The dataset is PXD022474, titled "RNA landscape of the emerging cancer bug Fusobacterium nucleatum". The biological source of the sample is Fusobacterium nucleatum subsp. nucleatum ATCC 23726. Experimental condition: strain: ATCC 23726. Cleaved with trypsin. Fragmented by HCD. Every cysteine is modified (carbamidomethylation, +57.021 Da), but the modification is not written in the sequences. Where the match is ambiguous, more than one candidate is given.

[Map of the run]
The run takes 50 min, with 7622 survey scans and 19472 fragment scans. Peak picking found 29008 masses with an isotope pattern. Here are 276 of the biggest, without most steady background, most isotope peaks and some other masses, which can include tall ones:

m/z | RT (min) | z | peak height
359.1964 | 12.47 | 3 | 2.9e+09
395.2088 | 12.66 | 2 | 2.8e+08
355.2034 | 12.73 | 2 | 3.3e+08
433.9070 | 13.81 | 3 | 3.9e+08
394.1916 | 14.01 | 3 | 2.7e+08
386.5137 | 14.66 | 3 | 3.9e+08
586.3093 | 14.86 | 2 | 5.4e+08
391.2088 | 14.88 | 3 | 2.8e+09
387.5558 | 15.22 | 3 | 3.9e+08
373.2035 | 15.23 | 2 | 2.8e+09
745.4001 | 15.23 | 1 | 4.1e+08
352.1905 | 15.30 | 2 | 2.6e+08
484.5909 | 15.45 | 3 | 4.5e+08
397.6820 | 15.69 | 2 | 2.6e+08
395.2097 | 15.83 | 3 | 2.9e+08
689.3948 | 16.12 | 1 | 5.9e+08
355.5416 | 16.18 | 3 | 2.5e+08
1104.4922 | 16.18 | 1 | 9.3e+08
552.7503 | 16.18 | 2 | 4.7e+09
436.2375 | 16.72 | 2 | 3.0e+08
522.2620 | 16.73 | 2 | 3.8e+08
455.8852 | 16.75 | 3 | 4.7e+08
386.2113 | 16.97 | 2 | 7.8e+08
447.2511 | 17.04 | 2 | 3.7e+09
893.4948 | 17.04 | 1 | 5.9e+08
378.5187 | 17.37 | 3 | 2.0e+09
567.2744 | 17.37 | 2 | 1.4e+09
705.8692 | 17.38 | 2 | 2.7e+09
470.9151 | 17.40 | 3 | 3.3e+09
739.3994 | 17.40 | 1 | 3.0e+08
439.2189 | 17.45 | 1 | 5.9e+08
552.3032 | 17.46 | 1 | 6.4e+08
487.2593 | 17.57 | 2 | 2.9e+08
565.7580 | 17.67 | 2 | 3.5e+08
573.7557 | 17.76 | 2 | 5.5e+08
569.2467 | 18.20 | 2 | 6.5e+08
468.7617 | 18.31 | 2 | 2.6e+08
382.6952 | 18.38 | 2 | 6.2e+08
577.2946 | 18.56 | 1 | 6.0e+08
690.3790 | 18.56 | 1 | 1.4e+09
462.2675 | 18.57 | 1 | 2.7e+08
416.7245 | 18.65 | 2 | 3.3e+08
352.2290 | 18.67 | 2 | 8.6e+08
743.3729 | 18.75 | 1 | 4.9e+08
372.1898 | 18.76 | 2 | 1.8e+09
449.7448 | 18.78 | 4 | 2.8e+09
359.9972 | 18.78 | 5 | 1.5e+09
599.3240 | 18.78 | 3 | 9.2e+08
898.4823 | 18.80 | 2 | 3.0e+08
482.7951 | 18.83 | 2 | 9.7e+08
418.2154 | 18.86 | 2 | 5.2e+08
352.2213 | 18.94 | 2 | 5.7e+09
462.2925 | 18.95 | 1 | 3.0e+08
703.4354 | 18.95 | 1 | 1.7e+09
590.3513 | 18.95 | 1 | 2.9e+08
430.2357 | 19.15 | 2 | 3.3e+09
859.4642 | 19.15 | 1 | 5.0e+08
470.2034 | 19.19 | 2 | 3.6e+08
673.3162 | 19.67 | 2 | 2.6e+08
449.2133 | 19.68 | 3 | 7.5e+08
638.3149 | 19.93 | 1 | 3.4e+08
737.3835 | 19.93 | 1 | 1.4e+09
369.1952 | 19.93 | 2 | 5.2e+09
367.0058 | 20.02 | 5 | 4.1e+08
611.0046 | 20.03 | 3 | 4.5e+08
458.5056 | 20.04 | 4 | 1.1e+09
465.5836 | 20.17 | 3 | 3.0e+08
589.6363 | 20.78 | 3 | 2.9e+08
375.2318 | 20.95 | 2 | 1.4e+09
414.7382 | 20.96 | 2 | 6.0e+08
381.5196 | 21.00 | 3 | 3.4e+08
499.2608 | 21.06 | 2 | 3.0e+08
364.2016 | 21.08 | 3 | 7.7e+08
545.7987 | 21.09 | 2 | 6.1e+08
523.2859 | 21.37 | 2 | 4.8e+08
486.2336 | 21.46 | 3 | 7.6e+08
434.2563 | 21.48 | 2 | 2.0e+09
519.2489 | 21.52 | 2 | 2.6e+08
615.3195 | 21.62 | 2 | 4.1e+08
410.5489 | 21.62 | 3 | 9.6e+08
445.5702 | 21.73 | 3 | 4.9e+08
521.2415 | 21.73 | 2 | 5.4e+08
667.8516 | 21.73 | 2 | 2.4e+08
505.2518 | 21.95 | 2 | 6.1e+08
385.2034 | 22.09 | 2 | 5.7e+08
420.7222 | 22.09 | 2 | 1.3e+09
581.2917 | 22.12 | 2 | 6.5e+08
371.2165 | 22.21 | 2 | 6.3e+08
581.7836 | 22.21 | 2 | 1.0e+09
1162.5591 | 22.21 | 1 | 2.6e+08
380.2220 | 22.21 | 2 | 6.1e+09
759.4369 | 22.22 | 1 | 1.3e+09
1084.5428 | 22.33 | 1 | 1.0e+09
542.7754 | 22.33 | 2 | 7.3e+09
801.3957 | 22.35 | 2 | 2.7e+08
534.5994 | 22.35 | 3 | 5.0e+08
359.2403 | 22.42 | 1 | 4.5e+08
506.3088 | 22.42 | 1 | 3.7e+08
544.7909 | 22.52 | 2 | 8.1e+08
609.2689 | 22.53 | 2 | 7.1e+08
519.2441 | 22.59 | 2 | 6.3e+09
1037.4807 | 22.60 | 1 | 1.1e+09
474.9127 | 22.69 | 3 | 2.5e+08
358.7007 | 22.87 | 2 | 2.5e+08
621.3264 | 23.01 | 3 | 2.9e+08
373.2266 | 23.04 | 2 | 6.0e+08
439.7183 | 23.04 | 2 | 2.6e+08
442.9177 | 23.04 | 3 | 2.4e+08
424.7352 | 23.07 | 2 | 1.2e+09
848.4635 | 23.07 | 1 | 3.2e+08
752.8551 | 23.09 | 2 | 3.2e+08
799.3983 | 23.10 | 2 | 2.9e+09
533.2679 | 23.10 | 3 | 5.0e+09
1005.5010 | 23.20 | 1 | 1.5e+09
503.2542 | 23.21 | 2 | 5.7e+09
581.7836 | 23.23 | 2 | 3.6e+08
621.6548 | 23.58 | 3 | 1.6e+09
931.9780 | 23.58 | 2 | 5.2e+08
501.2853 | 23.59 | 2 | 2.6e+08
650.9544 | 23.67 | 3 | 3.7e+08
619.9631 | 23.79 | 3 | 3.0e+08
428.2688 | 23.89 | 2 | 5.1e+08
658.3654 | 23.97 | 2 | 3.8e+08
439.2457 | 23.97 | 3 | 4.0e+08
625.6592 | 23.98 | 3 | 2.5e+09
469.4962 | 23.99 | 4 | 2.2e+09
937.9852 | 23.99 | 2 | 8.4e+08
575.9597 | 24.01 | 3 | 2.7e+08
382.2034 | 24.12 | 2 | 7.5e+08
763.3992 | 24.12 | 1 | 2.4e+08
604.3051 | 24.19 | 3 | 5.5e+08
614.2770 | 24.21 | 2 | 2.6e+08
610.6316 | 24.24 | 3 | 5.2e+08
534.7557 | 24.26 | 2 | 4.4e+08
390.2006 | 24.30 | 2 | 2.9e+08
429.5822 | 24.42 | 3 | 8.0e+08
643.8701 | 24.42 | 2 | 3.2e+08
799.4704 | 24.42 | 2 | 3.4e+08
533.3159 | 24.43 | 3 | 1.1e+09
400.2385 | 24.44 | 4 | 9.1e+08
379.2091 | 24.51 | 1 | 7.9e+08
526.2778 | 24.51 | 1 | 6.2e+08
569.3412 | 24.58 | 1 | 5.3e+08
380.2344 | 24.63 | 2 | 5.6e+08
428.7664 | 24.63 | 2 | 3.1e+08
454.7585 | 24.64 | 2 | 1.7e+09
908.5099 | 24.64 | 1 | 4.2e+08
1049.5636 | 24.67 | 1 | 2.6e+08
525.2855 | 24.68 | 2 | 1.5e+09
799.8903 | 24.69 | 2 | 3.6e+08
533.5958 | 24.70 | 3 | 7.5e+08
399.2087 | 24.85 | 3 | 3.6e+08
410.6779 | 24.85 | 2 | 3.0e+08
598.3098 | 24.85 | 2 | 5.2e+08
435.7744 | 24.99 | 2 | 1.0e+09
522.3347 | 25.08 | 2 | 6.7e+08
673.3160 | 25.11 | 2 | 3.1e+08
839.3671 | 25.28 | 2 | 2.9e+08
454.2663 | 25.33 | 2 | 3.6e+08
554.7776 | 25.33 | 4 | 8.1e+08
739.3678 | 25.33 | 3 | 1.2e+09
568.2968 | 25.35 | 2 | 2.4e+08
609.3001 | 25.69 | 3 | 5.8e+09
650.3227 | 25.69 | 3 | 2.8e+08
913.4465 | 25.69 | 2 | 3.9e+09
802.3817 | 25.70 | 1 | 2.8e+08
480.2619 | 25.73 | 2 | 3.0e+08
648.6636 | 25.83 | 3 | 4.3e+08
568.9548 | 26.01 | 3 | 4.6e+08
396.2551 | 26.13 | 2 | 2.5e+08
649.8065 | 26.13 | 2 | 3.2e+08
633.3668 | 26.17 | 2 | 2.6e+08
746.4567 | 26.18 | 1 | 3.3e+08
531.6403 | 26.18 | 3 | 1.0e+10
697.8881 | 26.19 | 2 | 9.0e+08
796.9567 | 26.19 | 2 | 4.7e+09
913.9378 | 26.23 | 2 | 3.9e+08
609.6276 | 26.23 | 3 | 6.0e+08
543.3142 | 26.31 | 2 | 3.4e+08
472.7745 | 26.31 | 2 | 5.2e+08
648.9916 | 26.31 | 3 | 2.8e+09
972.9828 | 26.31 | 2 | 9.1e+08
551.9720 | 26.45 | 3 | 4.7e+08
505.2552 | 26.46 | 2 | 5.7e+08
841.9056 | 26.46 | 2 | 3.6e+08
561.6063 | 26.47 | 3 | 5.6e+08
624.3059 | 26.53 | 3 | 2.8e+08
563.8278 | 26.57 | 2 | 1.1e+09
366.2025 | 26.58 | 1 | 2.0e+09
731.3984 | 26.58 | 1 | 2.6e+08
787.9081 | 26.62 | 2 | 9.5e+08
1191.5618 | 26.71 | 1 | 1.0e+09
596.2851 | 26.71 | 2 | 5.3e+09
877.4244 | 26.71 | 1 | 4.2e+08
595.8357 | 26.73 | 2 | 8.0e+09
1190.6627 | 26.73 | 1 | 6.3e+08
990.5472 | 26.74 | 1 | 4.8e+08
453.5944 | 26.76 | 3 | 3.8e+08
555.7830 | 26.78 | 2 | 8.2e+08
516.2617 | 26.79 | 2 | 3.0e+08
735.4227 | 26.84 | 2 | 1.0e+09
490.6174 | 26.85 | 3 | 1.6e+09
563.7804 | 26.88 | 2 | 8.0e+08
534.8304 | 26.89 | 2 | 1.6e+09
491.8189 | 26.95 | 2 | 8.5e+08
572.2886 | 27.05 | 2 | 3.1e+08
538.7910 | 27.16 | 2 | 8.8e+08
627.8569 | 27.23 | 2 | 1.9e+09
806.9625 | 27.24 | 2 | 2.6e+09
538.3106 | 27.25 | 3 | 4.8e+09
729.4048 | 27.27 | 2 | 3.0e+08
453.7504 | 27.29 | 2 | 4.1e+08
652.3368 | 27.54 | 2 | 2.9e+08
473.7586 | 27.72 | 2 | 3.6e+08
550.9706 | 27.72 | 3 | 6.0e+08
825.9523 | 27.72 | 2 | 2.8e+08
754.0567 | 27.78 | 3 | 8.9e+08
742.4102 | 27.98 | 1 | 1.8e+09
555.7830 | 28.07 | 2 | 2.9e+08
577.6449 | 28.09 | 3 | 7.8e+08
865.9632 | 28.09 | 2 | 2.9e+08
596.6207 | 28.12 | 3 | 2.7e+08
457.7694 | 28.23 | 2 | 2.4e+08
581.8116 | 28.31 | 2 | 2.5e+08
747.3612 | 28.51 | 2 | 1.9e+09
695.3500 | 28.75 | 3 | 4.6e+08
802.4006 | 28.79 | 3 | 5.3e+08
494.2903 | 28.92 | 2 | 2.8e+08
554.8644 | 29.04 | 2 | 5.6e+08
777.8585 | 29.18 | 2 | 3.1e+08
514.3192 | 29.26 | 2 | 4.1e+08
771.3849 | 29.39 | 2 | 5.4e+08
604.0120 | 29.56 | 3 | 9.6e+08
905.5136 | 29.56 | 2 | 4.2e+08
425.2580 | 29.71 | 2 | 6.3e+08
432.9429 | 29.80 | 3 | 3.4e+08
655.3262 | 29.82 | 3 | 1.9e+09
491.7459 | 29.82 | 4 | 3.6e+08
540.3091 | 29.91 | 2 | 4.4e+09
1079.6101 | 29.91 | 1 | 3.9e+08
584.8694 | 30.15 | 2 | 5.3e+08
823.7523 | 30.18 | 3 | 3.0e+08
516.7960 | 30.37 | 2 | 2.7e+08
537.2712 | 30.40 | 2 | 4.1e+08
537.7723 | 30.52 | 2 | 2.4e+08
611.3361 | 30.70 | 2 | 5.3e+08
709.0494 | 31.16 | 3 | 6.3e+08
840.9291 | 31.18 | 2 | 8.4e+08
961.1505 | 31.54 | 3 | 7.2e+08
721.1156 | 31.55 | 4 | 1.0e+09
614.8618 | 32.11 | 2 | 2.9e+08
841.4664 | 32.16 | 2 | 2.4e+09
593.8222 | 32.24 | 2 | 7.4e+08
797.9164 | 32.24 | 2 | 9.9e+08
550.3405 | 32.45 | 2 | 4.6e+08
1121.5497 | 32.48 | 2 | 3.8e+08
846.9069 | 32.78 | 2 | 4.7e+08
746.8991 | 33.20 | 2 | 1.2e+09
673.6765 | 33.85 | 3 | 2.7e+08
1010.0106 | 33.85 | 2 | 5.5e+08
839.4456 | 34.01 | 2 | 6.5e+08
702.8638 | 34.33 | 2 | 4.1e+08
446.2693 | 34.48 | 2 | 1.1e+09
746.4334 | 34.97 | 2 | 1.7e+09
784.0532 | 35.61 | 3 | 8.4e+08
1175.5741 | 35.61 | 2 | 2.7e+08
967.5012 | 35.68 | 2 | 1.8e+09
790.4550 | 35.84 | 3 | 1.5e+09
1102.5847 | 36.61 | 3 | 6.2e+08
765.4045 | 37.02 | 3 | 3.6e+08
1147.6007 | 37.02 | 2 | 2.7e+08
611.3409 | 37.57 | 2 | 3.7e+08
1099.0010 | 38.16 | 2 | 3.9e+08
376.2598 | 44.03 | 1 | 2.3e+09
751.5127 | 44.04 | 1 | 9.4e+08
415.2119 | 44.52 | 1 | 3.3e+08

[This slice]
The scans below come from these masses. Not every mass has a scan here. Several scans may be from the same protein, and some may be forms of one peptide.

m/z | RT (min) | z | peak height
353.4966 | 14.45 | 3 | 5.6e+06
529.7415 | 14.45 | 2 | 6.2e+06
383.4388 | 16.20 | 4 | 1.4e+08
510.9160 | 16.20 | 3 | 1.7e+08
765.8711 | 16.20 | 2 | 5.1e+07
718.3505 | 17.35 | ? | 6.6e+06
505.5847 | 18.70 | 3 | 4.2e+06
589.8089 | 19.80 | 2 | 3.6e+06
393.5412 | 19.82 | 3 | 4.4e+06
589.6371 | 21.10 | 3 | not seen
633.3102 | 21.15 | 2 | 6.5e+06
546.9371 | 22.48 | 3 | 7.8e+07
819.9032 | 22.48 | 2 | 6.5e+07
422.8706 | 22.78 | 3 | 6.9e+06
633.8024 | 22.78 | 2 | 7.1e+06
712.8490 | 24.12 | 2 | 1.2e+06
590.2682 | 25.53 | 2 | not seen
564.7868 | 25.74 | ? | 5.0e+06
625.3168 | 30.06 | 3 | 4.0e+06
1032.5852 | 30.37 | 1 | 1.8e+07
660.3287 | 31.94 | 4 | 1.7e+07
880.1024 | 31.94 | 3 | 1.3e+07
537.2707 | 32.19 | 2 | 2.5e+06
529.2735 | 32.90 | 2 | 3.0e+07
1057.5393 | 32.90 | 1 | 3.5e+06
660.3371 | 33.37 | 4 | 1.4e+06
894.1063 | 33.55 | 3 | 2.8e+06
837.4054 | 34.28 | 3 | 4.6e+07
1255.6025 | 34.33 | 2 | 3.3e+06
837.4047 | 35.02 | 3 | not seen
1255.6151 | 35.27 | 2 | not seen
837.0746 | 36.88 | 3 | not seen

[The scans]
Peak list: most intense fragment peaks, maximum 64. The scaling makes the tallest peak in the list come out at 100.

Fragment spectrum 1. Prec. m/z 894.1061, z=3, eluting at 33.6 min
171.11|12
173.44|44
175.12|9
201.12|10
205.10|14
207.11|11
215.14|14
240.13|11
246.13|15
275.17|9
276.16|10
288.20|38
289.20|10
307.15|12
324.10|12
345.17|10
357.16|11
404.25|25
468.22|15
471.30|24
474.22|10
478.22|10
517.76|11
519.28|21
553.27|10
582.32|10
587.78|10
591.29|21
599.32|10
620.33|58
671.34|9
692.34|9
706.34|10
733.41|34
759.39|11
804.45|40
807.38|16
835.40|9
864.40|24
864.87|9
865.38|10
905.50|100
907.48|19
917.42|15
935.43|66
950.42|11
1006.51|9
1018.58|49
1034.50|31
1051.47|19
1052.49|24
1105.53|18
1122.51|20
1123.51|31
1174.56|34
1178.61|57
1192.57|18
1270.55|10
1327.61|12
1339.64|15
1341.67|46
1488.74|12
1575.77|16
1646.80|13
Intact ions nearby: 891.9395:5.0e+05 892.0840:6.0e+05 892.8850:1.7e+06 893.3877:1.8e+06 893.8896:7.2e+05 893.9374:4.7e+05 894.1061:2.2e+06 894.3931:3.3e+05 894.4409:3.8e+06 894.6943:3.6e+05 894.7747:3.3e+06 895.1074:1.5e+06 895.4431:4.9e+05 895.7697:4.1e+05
Proposed peptide: (+43.01)-KCFITNGAVASFYCITAITDKEK
ID confidence: 80%
Source protein: Acyl-CoA dehydrogenase, C-terminal domain protein (acdA, D5REL3), if the peptide is right
Peak identities:
ion	m/z
y_2+	276.16
y_3+	404.25
y_4+	519.28
y_5+	620.33
y_6+	733.41
y_7+	804.45
y_8+	905.50
y_9+	1018.58
y_10+	1178.61
y_11+	1341.67
y_11++	671.34
y_12+	1488.74
y_13+	1575.77
y_14+	1646.80
b_6+	807.38
b_7+	864.40
b_8+	935.43
b_8++	468.22
b_9+	1034.50
b_9++	517.76
b_10+	1105.53
b_10++	553.27
b_11+	1192.57
b_12+	1339.64
b_8-H2O+	917.42
b_11-H2O+	1174.56
b_11-H2O++	587.78
a_9+	1006.51
int. AV	171.11
int. IT	215.14

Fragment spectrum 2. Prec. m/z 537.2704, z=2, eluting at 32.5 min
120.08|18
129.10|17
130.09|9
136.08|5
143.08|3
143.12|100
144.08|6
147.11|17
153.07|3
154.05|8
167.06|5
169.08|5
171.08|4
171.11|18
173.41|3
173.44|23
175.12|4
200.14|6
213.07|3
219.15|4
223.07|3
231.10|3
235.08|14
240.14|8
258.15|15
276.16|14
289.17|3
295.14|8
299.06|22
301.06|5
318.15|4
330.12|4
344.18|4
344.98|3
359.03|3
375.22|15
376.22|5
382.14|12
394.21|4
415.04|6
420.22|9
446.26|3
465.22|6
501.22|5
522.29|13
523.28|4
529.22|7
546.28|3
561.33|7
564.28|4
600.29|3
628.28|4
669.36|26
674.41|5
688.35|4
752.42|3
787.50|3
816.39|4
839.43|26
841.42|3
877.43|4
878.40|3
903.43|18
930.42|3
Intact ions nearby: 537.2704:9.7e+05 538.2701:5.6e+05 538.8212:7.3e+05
Proposed peptide: GISM(+15.99)FFVEK
ID confidence: 99%
Source protein: Acyl-CoA dehydrogenase, C-terminal domain protein (acdA, D5REL3)
Peak identities:
ion	m/z
y_1+	147.11
y_2+	276.16
y_3+	375.22
y_4+	522.29
y_5+	669.36
y_6+	816.39
y_7+	903.43
b_2+	171.11
b_3+	258.15
y_1-H2O+	129.10
y_1-NH3+	130.09
y_7-CH4SO+	839.43
b_3-H2O+	240.14
a_2+	143.12
int. SM(+15.99)	235.08
int. FF	295.14
int. SM(+15.99)F	382.14
int. FFV	394.21
F immonium	120.08

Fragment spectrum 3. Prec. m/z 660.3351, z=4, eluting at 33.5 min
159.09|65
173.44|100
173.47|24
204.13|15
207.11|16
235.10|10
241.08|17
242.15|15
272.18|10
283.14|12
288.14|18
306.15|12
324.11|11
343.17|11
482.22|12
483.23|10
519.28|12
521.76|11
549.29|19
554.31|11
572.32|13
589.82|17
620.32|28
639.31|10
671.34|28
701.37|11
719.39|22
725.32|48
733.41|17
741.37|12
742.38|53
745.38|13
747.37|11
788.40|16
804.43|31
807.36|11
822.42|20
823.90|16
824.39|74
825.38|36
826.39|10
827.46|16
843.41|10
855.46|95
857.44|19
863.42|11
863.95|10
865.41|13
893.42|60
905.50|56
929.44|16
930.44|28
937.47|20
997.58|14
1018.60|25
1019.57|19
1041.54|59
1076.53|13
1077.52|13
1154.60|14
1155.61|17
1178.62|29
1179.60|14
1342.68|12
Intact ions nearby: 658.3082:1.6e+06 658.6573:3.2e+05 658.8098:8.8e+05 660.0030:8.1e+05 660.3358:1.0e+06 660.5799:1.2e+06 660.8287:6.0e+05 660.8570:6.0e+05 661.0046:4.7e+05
Proposed peptide: KCFITN(+0.98)GAVASFYCITAITDKEK
ID confidence: 60%
Could also be: KCFITNGAVASFYCITAITDKEK at M+1 (25%)
Source protein: Acyl-CoA dehydrogenase, C-terminal domain protein (acdA, D5REL3)
Peak identities (best match):
ion	m/z
y_4+	519.28
y_5+	620.32
y_6+	733.41
y_7+	804.43
y_8+	905.50
y_9+	1018.60
y_10+	1178.62
y_10++	589.82
y_11++	671.34
y_13++	788.40
y_14++	823.90
y_17++	937.47
b_4+	549.29
b_8+	893.42
int. AVA	242.15
int. ASF-H2O	288.14
int. ASF	306.15

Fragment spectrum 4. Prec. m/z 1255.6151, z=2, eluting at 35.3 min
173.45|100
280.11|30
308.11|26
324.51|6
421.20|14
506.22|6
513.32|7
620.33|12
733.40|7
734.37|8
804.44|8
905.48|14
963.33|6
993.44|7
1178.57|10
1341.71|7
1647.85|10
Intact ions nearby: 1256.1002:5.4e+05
Proposed peptide: CFITNGAVASFYCITAITDKEK at M+1
ID confidence: 90%
Source protein: Acyl-CoA dehydrogenase, C-terminal domain protein (acdA, D5REL3)
Peak identities:
ion	m/z
y_5+	620.33
y_6+	733.40
y_7+	804.44
y_8+	905.48
b_2+	308.11
b_3+	421.20
a_2+	280.11

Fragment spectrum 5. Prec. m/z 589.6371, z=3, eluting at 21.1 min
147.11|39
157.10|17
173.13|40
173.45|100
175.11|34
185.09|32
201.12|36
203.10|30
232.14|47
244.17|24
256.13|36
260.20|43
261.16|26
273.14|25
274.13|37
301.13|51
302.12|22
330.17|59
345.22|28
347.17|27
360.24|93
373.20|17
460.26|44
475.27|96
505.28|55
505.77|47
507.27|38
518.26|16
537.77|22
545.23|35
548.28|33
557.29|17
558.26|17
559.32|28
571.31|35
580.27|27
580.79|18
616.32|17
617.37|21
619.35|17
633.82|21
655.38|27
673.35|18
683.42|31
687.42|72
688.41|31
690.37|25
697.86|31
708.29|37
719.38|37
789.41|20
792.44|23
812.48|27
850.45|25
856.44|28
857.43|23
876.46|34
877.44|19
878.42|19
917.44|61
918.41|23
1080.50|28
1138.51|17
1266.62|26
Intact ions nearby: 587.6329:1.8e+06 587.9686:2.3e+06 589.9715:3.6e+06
Proposed peptide: TTAVKDGDEYVLN(+0.98)GRK
ID confidence: 98%
Source protein: Acyl-CoA dehydrogenase, C-terminal domain protein (acdA, D5REL3)
Peak identities:
ion	m/z
y_1+	147.11
y_3+	360.24
y_4+	475.27
y_6+	687.42
y_11+	1266.62
y_11++	633.82
y_12++	697.86
b_2+	203.10
b_4+	373.20
b_7+	673.35
b_9+	917.44
b_10+	1080.50
y_5-NH3+	571.31
b_2-H2O+	185.09
b_3-H2O+	256.13
a_2+	175.11

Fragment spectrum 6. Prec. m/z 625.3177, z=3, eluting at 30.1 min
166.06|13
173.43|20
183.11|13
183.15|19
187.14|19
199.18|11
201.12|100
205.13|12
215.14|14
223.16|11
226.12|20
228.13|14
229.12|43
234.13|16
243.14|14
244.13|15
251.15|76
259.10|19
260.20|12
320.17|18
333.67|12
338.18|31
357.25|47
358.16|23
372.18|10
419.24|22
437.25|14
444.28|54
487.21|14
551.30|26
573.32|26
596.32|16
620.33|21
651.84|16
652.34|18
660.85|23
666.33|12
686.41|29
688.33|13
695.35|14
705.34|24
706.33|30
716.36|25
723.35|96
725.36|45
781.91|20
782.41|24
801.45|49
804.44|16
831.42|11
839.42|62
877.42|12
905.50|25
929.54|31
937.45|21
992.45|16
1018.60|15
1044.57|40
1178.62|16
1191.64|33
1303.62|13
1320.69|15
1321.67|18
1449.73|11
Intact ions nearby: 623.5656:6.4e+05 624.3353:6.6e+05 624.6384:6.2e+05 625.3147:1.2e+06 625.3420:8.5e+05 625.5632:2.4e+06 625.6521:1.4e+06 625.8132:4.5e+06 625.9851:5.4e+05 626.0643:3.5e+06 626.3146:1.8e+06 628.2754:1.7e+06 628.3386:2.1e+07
Proposed peptide: GAVASFYCITAITDKEK
ID confidence: 75%
Source protein: Acyl-CoA dehydrogenase, C-terminal domain protein (acdA, D5REL3), if the peptide is right
Peak identities:
ion	m/z
y_5+	620.33
y_7+	804.44
y_8+	905.50
y_9+	1018.60
y_10+	1178.62
b_3+	228.13

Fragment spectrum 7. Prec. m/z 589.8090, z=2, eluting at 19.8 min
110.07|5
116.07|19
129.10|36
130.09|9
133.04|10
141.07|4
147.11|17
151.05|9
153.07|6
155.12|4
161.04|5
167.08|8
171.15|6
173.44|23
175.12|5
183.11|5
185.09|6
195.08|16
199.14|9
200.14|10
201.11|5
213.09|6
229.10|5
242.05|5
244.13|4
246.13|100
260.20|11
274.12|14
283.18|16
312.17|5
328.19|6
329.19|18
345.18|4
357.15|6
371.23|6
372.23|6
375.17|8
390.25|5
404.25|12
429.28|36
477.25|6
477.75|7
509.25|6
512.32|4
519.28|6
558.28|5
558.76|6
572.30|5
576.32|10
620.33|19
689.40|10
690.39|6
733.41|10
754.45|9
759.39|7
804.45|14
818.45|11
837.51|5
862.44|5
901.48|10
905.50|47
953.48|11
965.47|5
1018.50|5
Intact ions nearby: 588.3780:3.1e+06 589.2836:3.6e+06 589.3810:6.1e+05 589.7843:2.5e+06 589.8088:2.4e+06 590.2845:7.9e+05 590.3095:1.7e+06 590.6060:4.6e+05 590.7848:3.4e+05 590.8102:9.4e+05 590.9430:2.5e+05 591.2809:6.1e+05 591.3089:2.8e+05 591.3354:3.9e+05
Proposed peptide: CITAITDKEK
ID confidence: 99%
Source protein: Acyl-CoA dehydrogenase, C-terminal domain protein (acdA, D5REL3)
Peak identities:
ion	m/z
y_1+	147.11
y_3+	404.25
y_4+	519.28
y_5+	620.33
y_6+	733.41
y_7+	804.45
y_8+	905.50
b_2+	274.12
b_3+	375.17
y_1-H2O+	129.10
y_1-NH3+	130.09
a_1+	133.04
a_2+	246.13
int. TDK	345.18

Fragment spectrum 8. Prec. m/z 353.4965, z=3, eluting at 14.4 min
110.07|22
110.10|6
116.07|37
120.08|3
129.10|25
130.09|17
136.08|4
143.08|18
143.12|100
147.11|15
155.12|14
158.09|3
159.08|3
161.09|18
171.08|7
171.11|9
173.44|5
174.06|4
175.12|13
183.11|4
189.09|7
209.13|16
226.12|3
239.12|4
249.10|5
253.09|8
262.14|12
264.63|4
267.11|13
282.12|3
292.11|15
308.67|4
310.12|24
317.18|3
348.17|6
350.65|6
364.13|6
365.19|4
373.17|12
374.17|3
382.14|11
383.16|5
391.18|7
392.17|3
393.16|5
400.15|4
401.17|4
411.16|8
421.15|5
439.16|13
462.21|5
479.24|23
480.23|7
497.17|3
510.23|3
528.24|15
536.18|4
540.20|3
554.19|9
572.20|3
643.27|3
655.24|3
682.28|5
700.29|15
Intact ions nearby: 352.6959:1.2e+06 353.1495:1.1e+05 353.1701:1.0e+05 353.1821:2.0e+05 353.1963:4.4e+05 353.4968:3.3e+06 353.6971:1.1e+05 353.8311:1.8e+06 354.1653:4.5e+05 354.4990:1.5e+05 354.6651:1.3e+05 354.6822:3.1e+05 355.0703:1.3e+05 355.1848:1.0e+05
Proposed peptide: GLSTGN(+0.98)HEDK
ID confidence: 99%
Source protein: Acyl-CoA dehydrogenase, C-terminal domain protein (acdA, D5REL3)
Peak identities:
ion	m/z
y_1+	147.11
y_2+	262.14
y_3+	391.18
y_4+	528.24
y_4++	264.63
y_5+	643.27
y_6+	700.29
y_6++	350.65
y_7++	401.17
b_2+	171.11
y_1-H2O+	129.10
y_1-NH3+	130.09
y_3-H2O+	373.17
y_4-H2O+	510.23
y_6-H2O+	682.28
y_7-H2O++	392.17
a_2+	143.12
int. GN(+0.98)H	310.12
int. N(+0.98)HE-H2O	364.13
int. N(+0.98)HE	382.14
int. TGN(+0.98)H	411.16
int. GN(+0.98)HE	439.16
int. N(+0.98)HED	497.17
H immonium	110.07

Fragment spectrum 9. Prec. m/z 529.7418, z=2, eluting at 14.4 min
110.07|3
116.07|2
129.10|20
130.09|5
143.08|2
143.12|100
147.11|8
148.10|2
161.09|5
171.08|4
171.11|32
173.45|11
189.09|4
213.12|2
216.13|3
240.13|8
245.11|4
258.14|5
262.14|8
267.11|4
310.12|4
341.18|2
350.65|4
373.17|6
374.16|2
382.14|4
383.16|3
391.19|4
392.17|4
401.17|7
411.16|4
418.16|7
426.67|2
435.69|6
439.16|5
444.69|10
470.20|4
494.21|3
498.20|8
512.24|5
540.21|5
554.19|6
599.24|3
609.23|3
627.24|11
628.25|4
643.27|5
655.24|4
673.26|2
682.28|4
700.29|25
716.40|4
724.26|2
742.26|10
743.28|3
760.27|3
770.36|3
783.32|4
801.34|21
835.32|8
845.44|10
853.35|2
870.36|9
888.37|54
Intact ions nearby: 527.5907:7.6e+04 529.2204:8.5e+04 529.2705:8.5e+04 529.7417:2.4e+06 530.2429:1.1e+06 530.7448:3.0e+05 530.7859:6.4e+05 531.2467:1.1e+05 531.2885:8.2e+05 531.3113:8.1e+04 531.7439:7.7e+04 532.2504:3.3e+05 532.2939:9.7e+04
Same neutral mass as scan 8, at another charge and at about the same time. The peaks in common include that scan's b_2+, y_1+, y_2+, y_3+, y_5+, y_6+, y_6++ and y_7++.
Proposed peptide: GLSTGN(+0.98)HEDK
ID confidence: 95%
Source protein: Acyl-CoA dehydrogenase, C-terminal domain protein (acdA, D5REL3)
Peak identities:
ion	m/z
y_1+	147.11
y_2+	262.14
y_3+	391.19
y_5+	643.27
y_6+	700.29
y_6++	350.65
y_7+	801.34
y_7++	401.17
y_8+	888.37
y_8++	444.69
b_2+	171.11
b_3+	258.14
y_1-H2O+	129.10
y_1-NH3+	130.09
y_2-NH3+	245.11
y_3-H2O+	373.17
y_6-H2O+	682.28
y_7-H2O+	783.32
y_7-H2O++	392.17
y_8-H2O+	870.36
y_8-H2O++	435.69
b_3-H2O+	240.13
b_4-H2O+	341.18
a_2+	143.12
int. ST-CO	161.09
int. ST-H2O	171.08
int. ST	189.09
int. HE	267.11
int. GN(+0.98)H	310.12
int. N(+0.98)HE	382.14
int. TGN(+0.98)H	411.16
int. GN(+0.98)HE	439.16
H immonium	110.07

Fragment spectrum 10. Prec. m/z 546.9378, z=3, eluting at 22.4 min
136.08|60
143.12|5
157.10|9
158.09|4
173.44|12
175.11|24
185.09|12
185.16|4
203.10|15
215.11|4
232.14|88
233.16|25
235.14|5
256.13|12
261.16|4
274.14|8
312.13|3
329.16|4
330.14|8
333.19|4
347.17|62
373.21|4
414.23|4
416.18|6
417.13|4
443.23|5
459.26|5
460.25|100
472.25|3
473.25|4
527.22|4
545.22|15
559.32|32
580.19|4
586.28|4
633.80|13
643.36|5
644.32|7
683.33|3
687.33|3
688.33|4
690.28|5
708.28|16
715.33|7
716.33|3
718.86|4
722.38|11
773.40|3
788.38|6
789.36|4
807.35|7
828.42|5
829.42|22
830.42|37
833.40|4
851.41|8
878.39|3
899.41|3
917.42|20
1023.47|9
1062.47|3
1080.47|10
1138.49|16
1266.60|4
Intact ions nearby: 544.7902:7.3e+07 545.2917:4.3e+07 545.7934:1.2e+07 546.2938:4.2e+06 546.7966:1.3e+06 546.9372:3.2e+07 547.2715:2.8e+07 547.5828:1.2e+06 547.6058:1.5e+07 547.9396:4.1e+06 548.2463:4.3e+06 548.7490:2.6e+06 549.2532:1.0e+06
Against scan 5, the neutral mass is about 128.10 Da lighter. The peaks in common include that scan's b_2+ and b_4+. Shifted by that mass, divided by the ion's charge: that scan's y_3+ to 232.14 (y_2+ here), y_4+ to 347.17 (y_3+ here), y_6+ to 559.32 (y_5+ here), y_12++ to 633.80 (y_11++ here).
Proposed peptide: TTAVKDGDEYVLN(+0.98)GR
ID confidence: 99%
Source protein: Acyl-CoA dehydrogenase, C-terminal domain protein (acdA, D5REL3)
Peak identities:
ion	m/z
y_2+	232.14
y_3+	347.17
y_4+	460.25
y_5+	559.32
y_6+	722.38
y_7+	851.41
y_9+	1023.47
y_10+	1138.49
y_11+	1266.60
y_11++	633.80
y_12++	683.33
y_13++	718.86
b_2+	203.10
b_3+	274.14
b_4+	373.21
b_8+	788.38
b_9+	917.42
b_10+	1080.47
y_1-NH3+	158.09
y_2-NH3+	215.11
y_3-H2O+	329.16
y_3-NH3+	330.14
y_4-NH3+	443.23
b_2-H2O+	185.09
b_3-H2O+	256.13
b_9-H2O+	899.41
b_10-H2O+	1062.47
a_2+	175.11
int. KDGD	416.18
int. DGDE	417.13
Y immonium	136.08

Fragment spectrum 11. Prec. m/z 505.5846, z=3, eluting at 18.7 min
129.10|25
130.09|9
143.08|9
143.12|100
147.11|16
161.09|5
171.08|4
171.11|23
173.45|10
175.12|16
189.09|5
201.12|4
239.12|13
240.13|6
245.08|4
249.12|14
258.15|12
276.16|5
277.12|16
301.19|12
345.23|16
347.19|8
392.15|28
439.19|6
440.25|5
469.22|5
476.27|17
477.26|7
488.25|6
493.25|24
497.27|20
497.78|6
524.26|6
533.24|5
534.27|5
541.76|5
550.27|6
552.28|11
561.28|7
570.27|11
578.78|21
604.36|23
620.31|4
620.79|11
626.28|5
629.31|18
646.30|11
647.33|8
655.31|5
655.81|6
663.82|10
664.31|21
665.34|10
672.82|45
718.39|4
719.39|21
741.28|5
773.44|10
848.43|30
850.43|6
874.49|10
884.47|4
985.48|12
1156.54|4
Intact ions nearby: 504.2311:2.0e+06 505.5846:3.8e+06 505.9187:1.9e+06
Against scan 9, this peptide measures about 456.26 Da heavier. The peaks in common include that scan's b_2+ and b_3+. Shifted by that mass, divided by the ion's charge: scan 9's y_6++ to 578.78 (y_10++ here), y_7++ to 629.31 (y_11++ here), y_8++ to 672.82 (y_12++ here).
Proposed peptide: GLSTGNHEDKMGIR
ID confidence: 99%
Source protein: Acyl-CoA dehydrogenase, C-terminal domain protein (acdA, D5REL3)
Peak identities:
ion	m/z
y_1+	175.12
y_3+	345.23
y_4+	476.27
y_5+	604.36
y_6+	719.39
y_7+	848.43
y_8+	985.48
y_8++	493.25
y_9++	550.27
y_10++	578.78
y_11++	629.31
y_12++	672.82
b_2+	171.11
b_3+	258.15
y_9-NH3++	541.76
y_10-NH3++	570.27
y_11-NH3++	620.79
y_12-H2O++	663.82
y_12-NH3++	664.31
b_3-H2O+	240.13
a_2+	143.12
int. ST-CO	161.09
int. ST-H2O	171.08
int. ST	189.09
int. LS	201.12
int. ED	245.08

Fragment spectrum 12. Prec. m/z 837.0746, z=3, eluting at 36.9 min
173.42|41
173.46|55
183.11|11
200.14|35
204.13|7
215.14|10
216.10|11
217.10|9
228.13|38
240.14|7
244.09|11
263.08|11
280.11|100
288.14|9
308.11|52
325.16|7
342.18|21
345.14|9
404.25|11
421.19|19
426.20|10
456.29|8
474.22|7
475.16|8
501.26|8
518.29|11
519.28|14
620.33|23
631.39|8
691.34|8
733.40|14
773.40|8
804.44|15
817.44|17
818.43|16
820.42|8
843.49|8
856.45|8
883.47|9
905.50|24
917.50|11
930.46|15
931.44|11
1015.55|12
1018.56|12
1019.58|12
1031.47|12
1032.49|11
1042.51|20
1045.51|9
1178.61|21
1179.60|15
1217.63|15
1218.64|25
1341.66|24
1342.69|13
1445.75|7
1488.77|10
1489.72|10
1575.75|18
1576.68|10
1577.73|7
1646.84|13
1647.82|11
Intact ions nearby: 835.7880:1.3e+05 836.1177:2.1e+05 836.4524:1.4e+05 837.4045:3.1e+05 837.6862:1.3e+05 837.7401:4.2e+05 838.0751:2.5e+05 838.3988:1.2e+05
Against scan 7, the neutral mass is about 1330.60 Da heavier. The peaks in common include scan 7's y_3+, y_4+, y_5+, y_6+, y_7+ and y_8+.
Proposed peptide: CFITNGAVASFYCITAITDKEK
ID confidence: 99%
Source protein: Acyl-CoA dehydrogenase, C-terminal domain protein (acdA, D5REL3)
Peak identities:
ion	m/z
y_3+	404.25
y_4+	519.28
y_5+	620.33
y_6+	733.40
y_7+	804.44
y_8+	905.50
y_9+	1018.56
y_10+	1178.61
y_11+	1341.66
y_12+	1488.77
y_13+	1575.75
y_14+	1646.84
b_2+	308.11
b_3+	421.19
y_4-H2O+	501.26
a_2+	280.11
int. GAV	228.13
int. NGAV	342.18
int. TDKE	474.22

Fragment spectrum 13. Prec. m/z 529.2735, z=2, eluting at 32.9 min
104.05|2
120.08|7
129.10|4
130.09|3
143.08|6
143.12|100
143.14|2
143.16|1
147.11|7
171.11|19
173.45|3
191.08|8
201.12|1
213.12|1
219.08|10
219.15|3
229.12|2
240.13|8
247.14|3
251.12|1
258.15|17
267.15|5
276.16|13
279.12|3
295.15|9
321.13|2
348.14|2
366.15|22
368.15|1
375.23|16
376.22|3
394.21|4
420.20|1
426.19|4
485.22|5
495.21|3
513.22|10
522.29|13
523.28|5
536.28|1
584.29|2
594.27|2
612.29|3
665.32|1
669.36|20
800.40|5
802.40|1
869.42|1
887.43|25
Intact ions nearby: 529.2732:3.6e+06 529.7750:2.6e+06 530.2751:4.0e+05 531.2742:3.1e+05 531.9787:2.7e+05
Against scan 2, this peptide measures about 15.99 Da lighter. The peaks in common include that scan's b_2+, b_3+, y_1+, y_2+, y_3+, y_4+ and y_5+. Shifted by that mass: that scan's y_6+ to 800.40, y_7+ to 887.43.
Proposed peptide: GISMFFVEK
ID confidence: 99%
Source protein: Acyl-CoA dehydrogenase, C-terminal domain protein (acdA, D5REL3)
Peak identities:
ion	m/z
y_1+	147.11
y_2+	276.16
y_3+	375.23
y_4+	522.29
y_5+	669.36
y_6+	800.40
y_7+	887.43
b_2+	171.11
b_3+	258.15
y_1-H2O+	129.10
y_1-NH3+	130.09
y_7-H2O+	869.42
b_3-H2O+	240.13
a_2+	143.12
int. SM-CO	191.08
int. IS	201.12
int. SM	219.08
int. FV-CO	219.15
int. VE	229.12
int. FV	247.14
int. MF-CO	251.12
int. MF	279.12
int. SMF-H2O	348.14
int. SMF	366.15
int. FFV	394.21
int. MFF	426.19
int. SMFF	513.22
M immonium	104.05
F immonium	120.08

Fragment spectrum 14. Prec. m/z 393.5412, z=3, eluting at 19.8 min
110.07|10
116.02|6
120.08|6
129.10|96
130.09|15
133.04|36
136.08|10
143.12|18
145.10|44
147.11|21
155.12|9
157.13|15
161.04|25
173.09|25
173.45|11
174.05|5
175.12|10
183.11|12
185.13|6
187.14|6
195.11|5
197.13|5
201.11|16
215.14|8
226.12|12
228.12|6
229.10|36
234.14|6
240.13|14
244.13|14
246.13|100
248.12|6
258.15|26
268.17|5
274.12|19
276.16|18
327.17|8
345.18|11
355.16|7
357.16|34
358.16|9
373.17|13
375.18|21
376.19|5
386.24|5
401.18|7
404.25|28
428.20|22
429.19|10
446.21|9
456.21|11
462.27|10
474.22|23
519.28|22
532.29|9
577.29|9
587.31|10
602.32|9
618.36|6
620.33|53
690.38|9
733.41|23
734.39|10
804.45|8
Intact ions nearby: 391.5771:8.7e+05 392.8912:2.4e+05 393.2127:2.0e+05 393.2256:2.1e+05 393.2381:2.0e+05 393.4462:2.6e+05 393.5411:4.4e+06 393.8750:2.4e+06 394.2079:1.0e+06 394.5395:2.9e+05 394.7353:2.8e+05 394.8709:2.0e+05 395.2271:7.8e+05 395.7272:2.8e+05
The same neutral mass as scan 7, at another charge and at about the same time. The peaks in common include that scan's b_2+, y_1+, y_3+, y_4+, y_5+, y_6+ and y_7+.
Proposed peptide: CITAITDKEK
ID confidence: 99%
Source protein: Acyl-CoA dehydrogenase, C-terminal domain protein (acdA, D5REL3)
Peak identities:
ion	m/z
y_1+	147.11
y_2+	276.16
y_3+	404.25
y_4+	519.28
y_5+	620.33
y_6+	733.41
y_7+	804.45
b_2+	274.12
y_1-H2O+	129.10
y_1-NH3+	130.09
y_2-H2O+	258.15
y_3-H2O+	386.24
y_5-H2O+	602.32
b_3-H2O+	357.16
b_4-H2O+	428.20
a_1+	133.04
a_2+	246.13
int. TA-CO	145.10
int. AI-CO	157.13
int. TA	173.09
int. AI	185.13
int. IT-CO	187.14
int. IT-H2O	197.13
int. IT	215.14
int. DK	244.13
int. TDK-H2O	327.17
int. TDK	345.18
int. DKE	373.17
int. TDKE	474.22

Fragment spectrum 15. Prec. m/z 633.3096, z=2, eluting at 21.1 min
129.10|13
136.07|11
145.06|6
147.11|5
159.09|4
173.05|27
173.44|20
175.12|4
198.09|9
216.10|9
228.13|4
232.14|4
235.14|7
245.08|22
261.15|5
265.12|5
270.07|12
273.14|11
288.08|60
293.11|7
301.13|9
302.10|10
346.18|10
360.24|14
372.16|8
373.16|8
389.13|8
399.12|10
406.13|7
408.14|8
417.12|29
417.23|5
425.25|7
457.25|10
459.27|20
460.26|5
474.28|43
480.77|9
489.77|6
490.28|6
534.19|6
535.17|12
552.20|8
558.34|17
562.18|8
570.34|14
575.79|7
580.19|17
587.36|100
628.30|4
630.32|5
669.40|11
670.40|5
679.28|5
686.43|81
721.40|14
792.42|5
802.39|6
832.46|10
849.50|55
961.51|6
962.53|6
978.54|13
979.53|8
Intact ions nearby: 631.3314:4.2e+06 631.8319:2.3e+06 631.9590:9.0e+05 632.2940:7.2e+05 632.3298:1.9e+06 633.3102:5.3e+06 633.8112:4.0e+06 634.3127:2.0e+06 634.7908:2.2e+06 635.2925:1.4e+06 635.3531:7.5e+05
Proposed peptide: DGDEYVLNGRK
ID confidence: 99%
Source protein: Acyl-CoA dehydrogenase, C-terminal domain protein (acdA, D5REL3)
Peak identities:
ion	m/z
y_1+	147.11
y_3+	360.24
y_4+	474.28
y_5+	587.36
y_6+	686.43
y_7+	849.50
y_7++	425.25
y_8+	978.54
y_8++	489.77
y_10++	575.79
b_2+	173.05
b_3+	288.08
b_4+	417.12
b_5+	580.19
y_1-H2O+	129.10
y_4-NH3+	457.25
y_5-NH3+	570.34
y_6-NH3+	669.40
y_7-NH3+	832.46
y_8-NH3+	961.51
y_8-H2O++	480.77
b_3-H2O+	270.07
b_4-H2O+	399.12
b_5-H2O+	562.18
a_2+	145.06
a_5+	552.20
int. LN	228.13
int. DE	245.08
int. EY-CO	265.12
int. EY	293.11
int. DEY	408.14
Y immonium	136.07

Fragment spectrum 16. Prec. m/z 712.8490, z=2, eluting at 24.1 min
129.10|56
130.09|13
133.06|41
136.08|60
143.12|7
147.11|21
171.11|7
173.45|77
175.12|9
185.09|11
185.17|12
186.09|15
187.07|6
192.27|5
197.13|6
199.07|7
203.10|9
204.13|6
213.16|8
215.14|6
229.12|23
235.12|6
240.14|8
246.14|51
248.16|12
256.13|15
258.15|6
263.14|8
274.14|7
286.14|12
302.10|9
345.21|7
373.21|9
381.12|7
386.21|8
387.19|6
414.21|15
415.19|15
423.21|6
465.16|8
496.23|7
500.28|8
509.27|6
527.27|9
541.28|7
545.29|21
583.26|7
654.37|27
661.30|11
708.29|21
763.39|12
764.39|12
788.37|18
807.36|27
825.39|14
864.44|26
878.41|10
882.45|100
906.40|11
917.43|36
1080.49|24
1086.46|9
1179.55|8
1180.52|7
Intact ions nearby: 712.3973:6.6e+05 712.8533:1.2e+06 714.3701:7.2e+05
Against scan 10, the neutral mass is about 214.11 Da lighter. Recurring here: that scan's b_2+, b_3+, b_4+, b_8+, b_9+ and b_10+. Moved by the same mass: scan 10's y_3+ to 133.06 (y_1+ here), y_4+ to 246.14 (y_2+ here), y_5+ to 345.21 (y_3+ here).
Proposed peptide: TTAVKDGDEYVLN
ID confidence: 99%
Source protein: Acyl-CoA dehydrogenase, C-terminal domain protein (acdA, D5REL3)
Peak identities:
ion	m/z
y_1+	133.06
y_2+	246.14
y_3+	345.21
b_2+	203.10
b_3+	274.14
b_4+	373.21
b_8+	788.37
b_9+	917.43
b_10+	1080.49
b_11+	1179.55
y_2-NH3+	229.12
y_8-H2O+	906.40
b_2-H2O+	185.09
b_3-H2O+	256.13
int. GDE	302.10
int. GDEY	465.16
Y immonium	136.08

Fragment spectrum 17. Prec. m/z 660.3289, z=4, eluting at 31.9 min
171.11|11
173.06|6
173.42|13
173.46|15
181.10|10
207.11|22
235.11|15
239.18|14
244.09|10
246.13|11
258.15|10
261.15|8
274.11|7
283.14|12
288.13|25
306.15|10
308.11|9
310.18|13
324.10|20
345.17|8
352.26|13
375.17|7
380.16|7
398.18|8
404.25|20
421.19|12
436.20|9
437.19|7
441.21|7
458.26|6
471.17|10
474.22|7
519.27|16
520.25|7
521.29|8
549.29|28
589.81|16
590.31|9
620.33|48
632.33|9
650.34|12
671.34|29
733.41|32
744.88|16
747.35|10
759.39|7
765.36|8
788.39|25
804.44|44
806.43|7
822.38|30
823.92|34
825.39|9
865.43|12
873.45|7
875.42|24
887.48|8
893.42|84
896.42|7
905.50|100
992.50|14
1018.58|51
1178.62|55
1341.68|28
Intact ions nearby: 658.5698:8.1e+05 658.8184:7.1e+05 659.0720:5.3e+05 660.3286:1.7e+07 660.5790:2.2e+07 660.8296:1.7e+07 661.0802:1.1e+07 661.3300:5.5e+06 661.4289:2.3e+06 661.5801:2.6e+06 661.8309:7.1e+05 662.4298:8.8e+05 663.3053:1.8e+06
Relative to scan 12, the neutral mass is about 129.08 Da heavier. Shared peaks include that scan's y_3+, y_4+, y_5+, y_6+, y_7+, y_8+, y_10+ and y_11+.
Proposed peptide: KCFITN(+0.98)GAVASFYCITAITDKEK
ID confidence: 99%
Source protein: Acyl-CoA dehydrogenase, C-terminal domain protein (acdA, D5REL3)
Peak identities:
ion	m/z
y_3+	404.25
y_4+	519.27
y_5+	620.33
y_6+	733.41
y_7+	804.44
y_8+	905.50
y_9+	1018.58
y_10+	1178.62
y_10++	589.81
y_11+	1341.68
y_11++	671.34
y_12++	744.88
y_13++	788.39
y_14++	823.92
y_15++	873.45
b_3+	436.20
b_4+	549.29
b_5+	650.34
b_6+	765.36
b_7+	822.38
b_8+	893.42
b_9+	992.50
y_2-H2O+	258.15
y_8-H2O+	887.48
b_5-H2O+	632.33
b_6-H2O+	747.35
b_8-H2O+	875.42
a_8+	865.43
int. AV	171.11
int. N(+0.98)G	173.06
int. SF-CO	207.11
int. SF	235.11
int. N(+0.98)GA	244.09
int. ASF-H2O	288.13
int. ASF	306.15
int. CF	308.11
int. YC	324.10
int. CIT	375.17
int. CFI	421.19
int. ITDK	458.26
int. FYC	471.17
int. TDKE	474.22

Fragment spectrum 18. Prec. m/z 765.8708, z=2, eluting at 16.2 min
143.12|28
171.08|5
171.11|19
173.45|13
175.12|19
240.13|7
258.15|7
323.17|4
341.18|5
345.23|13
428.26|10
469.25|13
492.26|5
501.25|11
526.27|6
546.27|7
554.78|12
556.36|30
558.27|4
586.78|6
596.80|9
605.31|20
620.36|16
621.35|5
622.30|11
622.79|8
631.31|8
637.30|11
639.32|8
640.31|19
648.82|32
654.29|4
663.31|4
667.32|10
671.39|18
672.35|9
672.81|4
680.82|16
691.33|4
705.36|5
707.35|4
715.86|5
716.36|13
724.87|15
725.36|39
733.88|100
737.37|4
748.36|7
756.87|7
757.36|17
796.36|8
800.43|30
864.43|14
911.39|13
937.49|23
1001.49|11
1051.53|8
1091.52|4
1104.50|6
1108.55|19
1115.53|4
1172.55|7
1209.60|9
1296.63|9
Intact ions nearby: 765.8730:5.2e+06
Against scan 11, this peptide measures about 16.00 Da heavier. The peaks in common include scan 11's b_2+, b_3+, y_1+ and y_3+. Moved by the same mass, divided by the ion's charge: that scan's y_4+ to 492.26, y_5+ to 620.36, y_7+ to 864.43, y_8+ to 1001.49, y_8++ to 501.25.
Proposed peptide: GLSTGNHEDKM(+15.99)GIR
ID confidence: 99%
Source protein: Acyl-CoA dehydrogenase, C-terminal domain protein (acdA, D5REL3)
Peak identities:
ion	m/z
y_1+	175.12
y_3+	345.23
y_4+	492.26
y_5+	620.36
y_7+	864.43
y_8+	1001.49
y_8++	501.25
y_9+	1115.53
y_9++	558.27
y_10+	1172.55
y_10++	586.78
y_11++	637.30
y_12++	680.82
b_2+	171.11
b_3+	258.15
b_7+	667.32
b_8+	796.36
b_9+	911.39
y_4-CH4SO+	428.26
y_5-CH4SO+	556.36
y_6-CH4SO+	671.39
y_7-CH4SO+	800.43
y_8-CH4SO+	937.49
y_8-CH4SO++	469.25
y_9-CH4SO+	1051.53
y_9-CH4SO++	526.27
y_10-CH4SO+	1108.55
y_10-CH4SO++	554.78
y_11-CH4SO+	1209.60
y_11-CH4SO++	605.31
y_12-CH4SO+	1296.63
y_12-CH4SO++	648.82
b_3-H2O+	240.13
b_4-H2O+	341.18
a_2+	143.12
a_7+	639.32
parent-CH4SO++	733.88
parent-H2O++	756.87
parent-NH3++	757.36

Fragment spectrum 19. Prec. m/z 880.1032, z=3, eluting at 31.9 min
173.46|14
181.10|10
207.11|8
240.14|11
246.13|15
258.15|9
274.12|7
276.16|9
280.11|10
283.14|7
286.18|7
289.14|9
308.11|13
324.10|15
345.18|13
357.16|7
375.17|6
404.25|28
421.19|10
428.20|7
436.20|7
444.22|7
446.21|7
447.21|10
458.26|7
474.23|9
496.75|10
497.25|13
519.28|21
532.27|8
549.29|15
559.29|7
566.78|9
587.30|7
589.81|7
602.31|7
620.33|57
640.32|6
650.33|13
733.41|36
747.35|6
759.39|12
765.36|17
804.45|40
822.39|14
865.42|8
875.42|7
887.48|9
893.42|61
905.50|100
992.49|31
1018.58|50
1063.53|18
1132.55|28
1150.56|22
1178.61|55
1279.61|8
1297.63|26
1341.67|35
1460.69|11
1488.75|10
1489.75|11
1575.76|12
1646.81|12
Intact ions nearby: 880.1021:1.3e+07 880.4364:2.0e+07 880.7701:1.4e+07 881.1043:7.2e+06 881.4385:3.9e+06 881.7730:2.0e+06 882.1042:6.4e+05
The same neutral mass as scan 17, in a different charge state and at about the same time. Recurring here: scan 17's y_5+, y_6+, y_7+, y_8+, y_9+, y_10+, y_10++ and y_11+.
Proposed peptide: KCFITN(+0.98)GAVASFYCITAITDKEK
ID confidence: 98%
Source protein: Acyl-CoA dehydrogenase, C-terminal domain protein (acdA, D5REL3)
Peak identities:
ion	m/z
y_2+	276.16
y_3+	404.25
y_4+	519.28
y_5+	620.33
y_6+	733.41
y_7+	804.45
y_8+	905.50
y_9+	1018.58
y_10+	1178.61
y_10++	589.81
y_11+	1341.67
y_12+	1488.75
y_13+	1575.76
y_14+	1646.81
b_2+	289.14
b_3+	436.20
b_4+	549.29
b_5+	650.33
b_6+	765.36
b_7+	822.39
b_8+	893.42
b_8++	447.21
b_9+	992.49
b_9++	496.75
b_10+	1063.53
b_10++	532.27
b_11+	1150.56
b_12+	1297.63
b_13+	1460.69
y_2-H2O+	258.15
y_5-H2O+	602.31
y_8-H2O+	887.48
b_6-H2O+	747.35
b_8-H2O+	875.42
b_11-H2O+	1132.55
b_11-H2O++	566.78
b_12-H2O+	1279.61
b_12-H2O++	640.32
a_8+	865.42
int. CF-CO	280.11
int. ITA	286.18
int. CF	308.11
int. YC	324.10
int. TDK	345.18
int. CIT-H2O	357.16
int. CIT	375.17
int. CFI	421.19
int. ITDK	458.26
y_12+ 13C	1489.75

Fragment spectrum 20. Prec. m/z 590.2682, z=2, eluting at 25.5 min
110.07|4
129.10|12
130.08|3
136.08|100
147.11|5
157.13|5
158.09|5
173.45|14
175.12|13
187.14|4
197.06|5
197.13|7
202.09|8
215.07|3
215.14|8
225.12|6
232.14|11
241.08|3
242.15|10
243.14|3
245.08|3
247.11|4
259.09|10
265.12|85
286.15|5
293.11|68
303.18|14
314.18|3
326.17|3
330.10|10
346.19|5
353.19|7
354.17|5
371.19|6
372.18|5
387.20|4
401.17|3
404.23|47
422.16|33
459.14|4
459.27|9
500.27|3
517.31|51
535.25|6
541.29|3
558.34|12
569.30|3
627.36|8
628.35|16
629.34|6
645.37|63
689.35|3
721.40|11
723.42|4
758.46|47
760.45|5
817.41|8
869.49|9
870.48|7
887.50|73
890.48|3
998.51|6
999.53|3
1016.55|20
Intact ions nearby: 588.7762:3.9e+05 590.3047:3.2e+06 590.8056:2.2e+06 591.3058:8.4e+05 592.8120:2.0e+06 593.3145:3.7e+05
Proposed peptide: (+42.01)-DGDEYVLNGR
ID confidence: 60%
Source protein: Acyl-CoA dehydrogenase, C-terminal domain protein (acdA, D5REL3), if the peptide is right
Peak identities:
ion	m/z
y_1+	175.12
y_2+	232.14
y_3+	346.19
y_4+	459.27
y_5+	558.34
y_6+	721.40
b_2+	215.07
b_3+	330.10
b_4+	459.14
y_1-NH3+	158.09
b_2-H2O+	197.06
Y immonium	136.08

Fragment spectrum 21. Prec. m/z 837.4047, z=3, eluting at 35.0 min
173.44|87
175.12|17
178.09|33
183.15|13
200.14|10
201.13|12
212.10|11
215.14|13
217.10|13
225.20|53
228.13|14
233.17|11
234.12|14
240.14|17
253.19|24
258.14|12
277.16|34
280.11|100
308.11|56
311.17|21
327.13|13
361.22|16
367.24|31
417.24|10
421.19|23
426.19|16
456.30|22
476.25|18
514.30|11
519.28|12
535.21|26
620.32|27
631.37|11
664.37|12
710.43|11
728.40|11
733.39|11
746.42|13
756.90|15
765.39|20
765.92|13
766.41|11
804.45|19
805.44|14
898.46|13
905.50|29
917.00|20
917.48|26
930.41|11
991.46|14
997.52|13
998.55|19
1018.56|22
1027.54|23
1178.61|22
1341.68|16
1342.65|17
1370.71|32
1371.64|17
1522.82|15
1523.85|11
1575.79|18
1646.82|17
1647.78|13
Compared with scan 12, the neutral mass is about 0.99 Da heavier. Recurring here: that scan's b_3+, y_4+, y_5+, y_7+, y_8+, y_10+, y_11+ and y_14+.
Proposed peptide: CFITN(+0.98)GAVASFYCITAITDKEK
ID confidence: 90%
Source protein: Acyl-CoA dehydrogenase, C-terminal domain protein (acdA, D5REL3)
Peak identities:
ion	m/z
y_4+	519.28
y_5+	620.32
y_7+	804.45
y_8+	905.50
y_10+	1178.61
y_11+	1341.68
y_13+	1575.79
y_14+	1646.82
b_2+	308.11
b_3+	421.19
y_2-H2O+	258.14
a_2+	280.11
int. GAV	228.13

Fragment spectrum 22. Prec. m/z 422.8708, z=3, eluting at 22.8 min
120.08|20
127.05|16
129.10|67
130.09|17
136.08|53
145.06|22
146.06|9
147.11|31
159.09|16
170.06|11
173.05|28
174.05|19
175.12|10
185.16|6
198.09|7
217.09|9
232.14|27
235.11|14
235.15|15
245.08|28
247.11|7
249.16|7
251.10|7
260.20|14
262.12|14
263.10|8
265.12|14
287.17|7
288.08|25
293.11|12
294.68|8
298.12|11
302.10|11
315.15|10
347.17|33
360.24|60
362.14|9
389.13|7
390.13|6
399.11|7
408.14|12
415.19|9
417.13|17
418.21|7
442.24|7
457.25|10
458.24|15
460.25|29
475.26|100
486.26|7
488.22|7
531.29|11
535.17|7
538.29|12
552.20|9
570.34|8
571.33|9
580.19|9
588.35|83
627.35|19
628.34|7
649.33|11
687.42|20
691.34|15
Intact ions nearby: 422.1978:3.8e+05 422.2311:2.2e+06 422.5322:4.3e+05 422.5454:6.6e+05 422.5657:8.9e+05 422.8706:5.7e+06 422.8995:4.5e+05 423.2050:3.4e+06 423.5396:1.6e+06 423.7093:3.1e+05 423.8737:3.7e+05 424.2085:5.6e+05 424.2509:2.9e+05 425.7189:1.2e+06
Against scan 15, this peptide measures about 0.99 Da heavier. Recurring here: that scan's b_2+, b_3+, b_4+, b_5+, y_1+ and y_3+. Shifted by that mass: scan 15's y_4+ to 475.26, y_5+ to 588.35, y_6+ to 687.42.
Proposed peptide: DGDEYVLN(+0.98)GRK
ID confidence: 98%
Source protein: Acyl-CoA dehydrogenase, C-terminal domain protein (acdA, D5REL3)
Peak identities:
ion	m/z
y_1+	147.11
y_3+	360.24
y_4+	475.26
y_5+	588.35
y_5++	294.68
y_6+	687.42
b_2+	173.05
b_3+	288.08
b_4+	417.13
b_5+	580.19
y_1-H2O+	129.10
y_1-NH3+	130.09
y_4-H2O+	457.25
y_4-NH3+	458.24
b_4-H2O+	399.11
a_2+	145.06
a_4+	389.13
a_5+	552.20
int. DE	245.08
int. EY-CO	265.12
int. EY	293.11
int. GDE	302.10
int. DEY-H2O	390.13
int. DEY	408.14
Y immonium	136.08

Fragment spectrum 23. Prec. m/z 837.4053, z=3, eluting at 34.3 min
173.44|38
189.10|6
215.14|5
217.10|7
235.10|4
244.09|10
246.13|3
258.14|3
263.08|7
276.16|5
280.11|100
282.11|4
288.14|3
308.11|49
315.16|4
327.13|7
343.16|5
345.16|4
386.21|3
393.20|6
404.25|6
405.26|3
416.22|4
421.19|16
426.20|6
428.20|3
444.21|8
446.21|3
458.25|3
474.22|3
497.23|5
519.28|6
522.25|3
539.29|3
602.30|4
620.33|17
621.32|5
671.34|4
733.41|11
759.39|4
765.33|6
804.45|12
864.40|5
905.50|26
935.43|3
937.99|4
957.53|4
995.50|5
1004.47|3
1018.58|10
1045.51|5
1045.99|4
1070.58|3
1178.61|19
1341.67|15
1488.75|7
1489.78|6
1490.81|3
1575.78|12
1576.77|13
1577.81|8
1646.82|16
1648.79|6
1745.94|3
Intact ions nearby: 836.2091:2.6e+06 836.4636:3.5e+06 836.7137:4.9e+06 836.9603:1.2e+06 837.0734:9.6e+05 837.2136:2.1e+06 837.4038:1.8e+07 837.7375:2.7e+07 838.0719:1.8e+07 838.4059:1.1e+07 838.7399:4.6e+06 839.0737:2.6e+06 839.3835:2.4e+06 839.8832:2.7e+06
Same precursor as scan 21. Shared peaks include scan 21's y_4+, y_5+, y_7+, y_8+, y_10+, y_11+, y_13+ and y_14+.
Proposed peptide: CFITN(+0.98)GAVASFYCITAITDKEK
ID confidence: 95%
Source protein: Acyl-CoA dehydrogenase, C-terminal domain protein (acdA, D5REL3)
Peak identities:
ion	m/z
y_2+	276.16
y_3+	404.25
y_4+	519.28
y_5+	620.33
y_6+	733.41
y_7+	804.45
y_8+	905.50
y_9+	1018.58
y_10+	1178.61
y_11+	1341.67
y_11++	671.34
y_12+	1488.75
y_13+	1575.78
y_14+	1646.82
y_19++	1045.51
b_2+	308.11
b_3+	421.19
b_7+	765.33
b_8+	864.40
b_9+	935.43
y_2-H2O+	258.14
a_2+	280.11
a_3+	393.20
int. IT	215.14
int. N(+0.98)GA	244.09
int. N(+0.98)GAV	343.16
int. CITA	446.21
int. TDKE	474.22
y_13+ 13C	1576.77

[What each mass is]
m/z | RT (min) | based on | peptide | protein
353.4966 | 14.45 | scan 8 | GLSTGN(+0.98)HEDK | acdA
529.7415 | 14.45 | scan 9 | GLSTGN(+0.98)HEDK | acdA
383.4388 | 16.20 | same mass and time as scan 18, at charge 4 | GLSTGNHEDKM(+15.99)GIR | acdA
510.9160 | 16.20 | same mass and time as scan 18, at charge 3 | GLSTGNHEDKM(+15.99)GIR | acdA
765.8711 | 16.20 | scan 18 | GLSTGNHEDKM(+15.99)GIR | acdA
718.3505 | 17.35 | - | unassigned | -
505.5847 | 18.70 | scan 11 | GLSTGNHEDKMGIR | acdA
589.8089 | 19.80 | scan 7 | CITAITDKEK | acdA
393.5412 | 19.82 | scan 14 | CITAITDKEK | acdA
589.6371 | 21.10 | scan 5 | TTAVKDGDEYVLN(+0.98)GRK | acdA
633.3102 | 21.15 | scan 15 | DGDEYVLNGRK | acdA
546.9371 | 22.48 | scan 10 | TTAVKDGDEYVLN(+0.98)GR | acdA
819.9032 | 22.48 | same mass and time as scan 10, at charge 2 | TTAVKDGDEYVLN(+0.98)GR | acdA
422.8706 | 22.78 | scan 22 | DGDEYVLN(+0.98)GRK | acdA
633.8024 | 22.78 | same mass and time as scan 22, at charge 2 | DGDEYVLN(+0.98)GRK | acdA
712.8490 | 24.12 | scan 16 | TTAVKDGDEYVLN | acdA
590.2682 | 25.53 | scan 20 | (+42.01)-DGDEYVLNGR (uncertain) | acdA, if the peptide is right
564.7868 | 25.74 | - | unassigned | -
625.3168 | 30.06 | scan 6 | GAVASFYCITAITDKEK (uncertain) | acdA, if the peptide is right
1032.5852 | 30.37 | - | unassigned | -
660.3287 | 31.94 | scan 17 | KCFITN(+0.98)GAVASFYCITAITDKEK | acdA
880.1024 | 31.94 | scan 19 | KCFITN(+0.98)GAVASFYCITAITDKEK | acdA
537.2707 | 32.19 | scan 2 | GISM(+15.99)FFVEK | acdA
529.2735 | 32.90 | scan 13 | GISMFFVEK | acdA
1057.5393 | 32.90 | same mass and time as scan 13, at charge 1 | GISMFFVEK | acdA
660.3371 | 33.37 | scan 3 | KCFITN(+0.98)GAVASFYCITAITDKEK (uncertain) | acdA
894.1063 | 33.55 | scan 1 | (+43.01)-KCFITNGAVASFYCITAITDKEK (uncertain) | acdA, if the peptide is right
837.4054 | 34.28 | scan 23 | CFITN(+0.98)GAVASFYCITAITDKEK | acdA
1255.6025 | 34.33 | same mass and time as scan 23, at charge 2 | CFITN(+0.98)GAVASFYCITAITDKEK | acdA
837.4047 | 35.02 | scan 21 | CFITN(+0.98)GAVASFYCITAITDKEK | acdA
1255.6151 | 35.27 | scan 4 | CFITNGAVASFYCITAITDKEK at M+1 | acdA
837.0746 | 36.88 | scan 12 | CFITNGAVASFYCITAITDKEK | acdA

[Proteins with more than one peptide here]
- Scans 2, 3, 4, 5, 7, 8, 9, 10, 11, 12, 13, 14, 15, 16, 17, 18, 19, 21, 22 and 23: 10 peptides of Acyl-CoA dehydrogenase, C-terminal domain protein (acdA, D5REL3). These scans cover residues 137-174, 178-186 and 190-203 of its 378 residues. Scans 1, 6 and 20 may belong here too.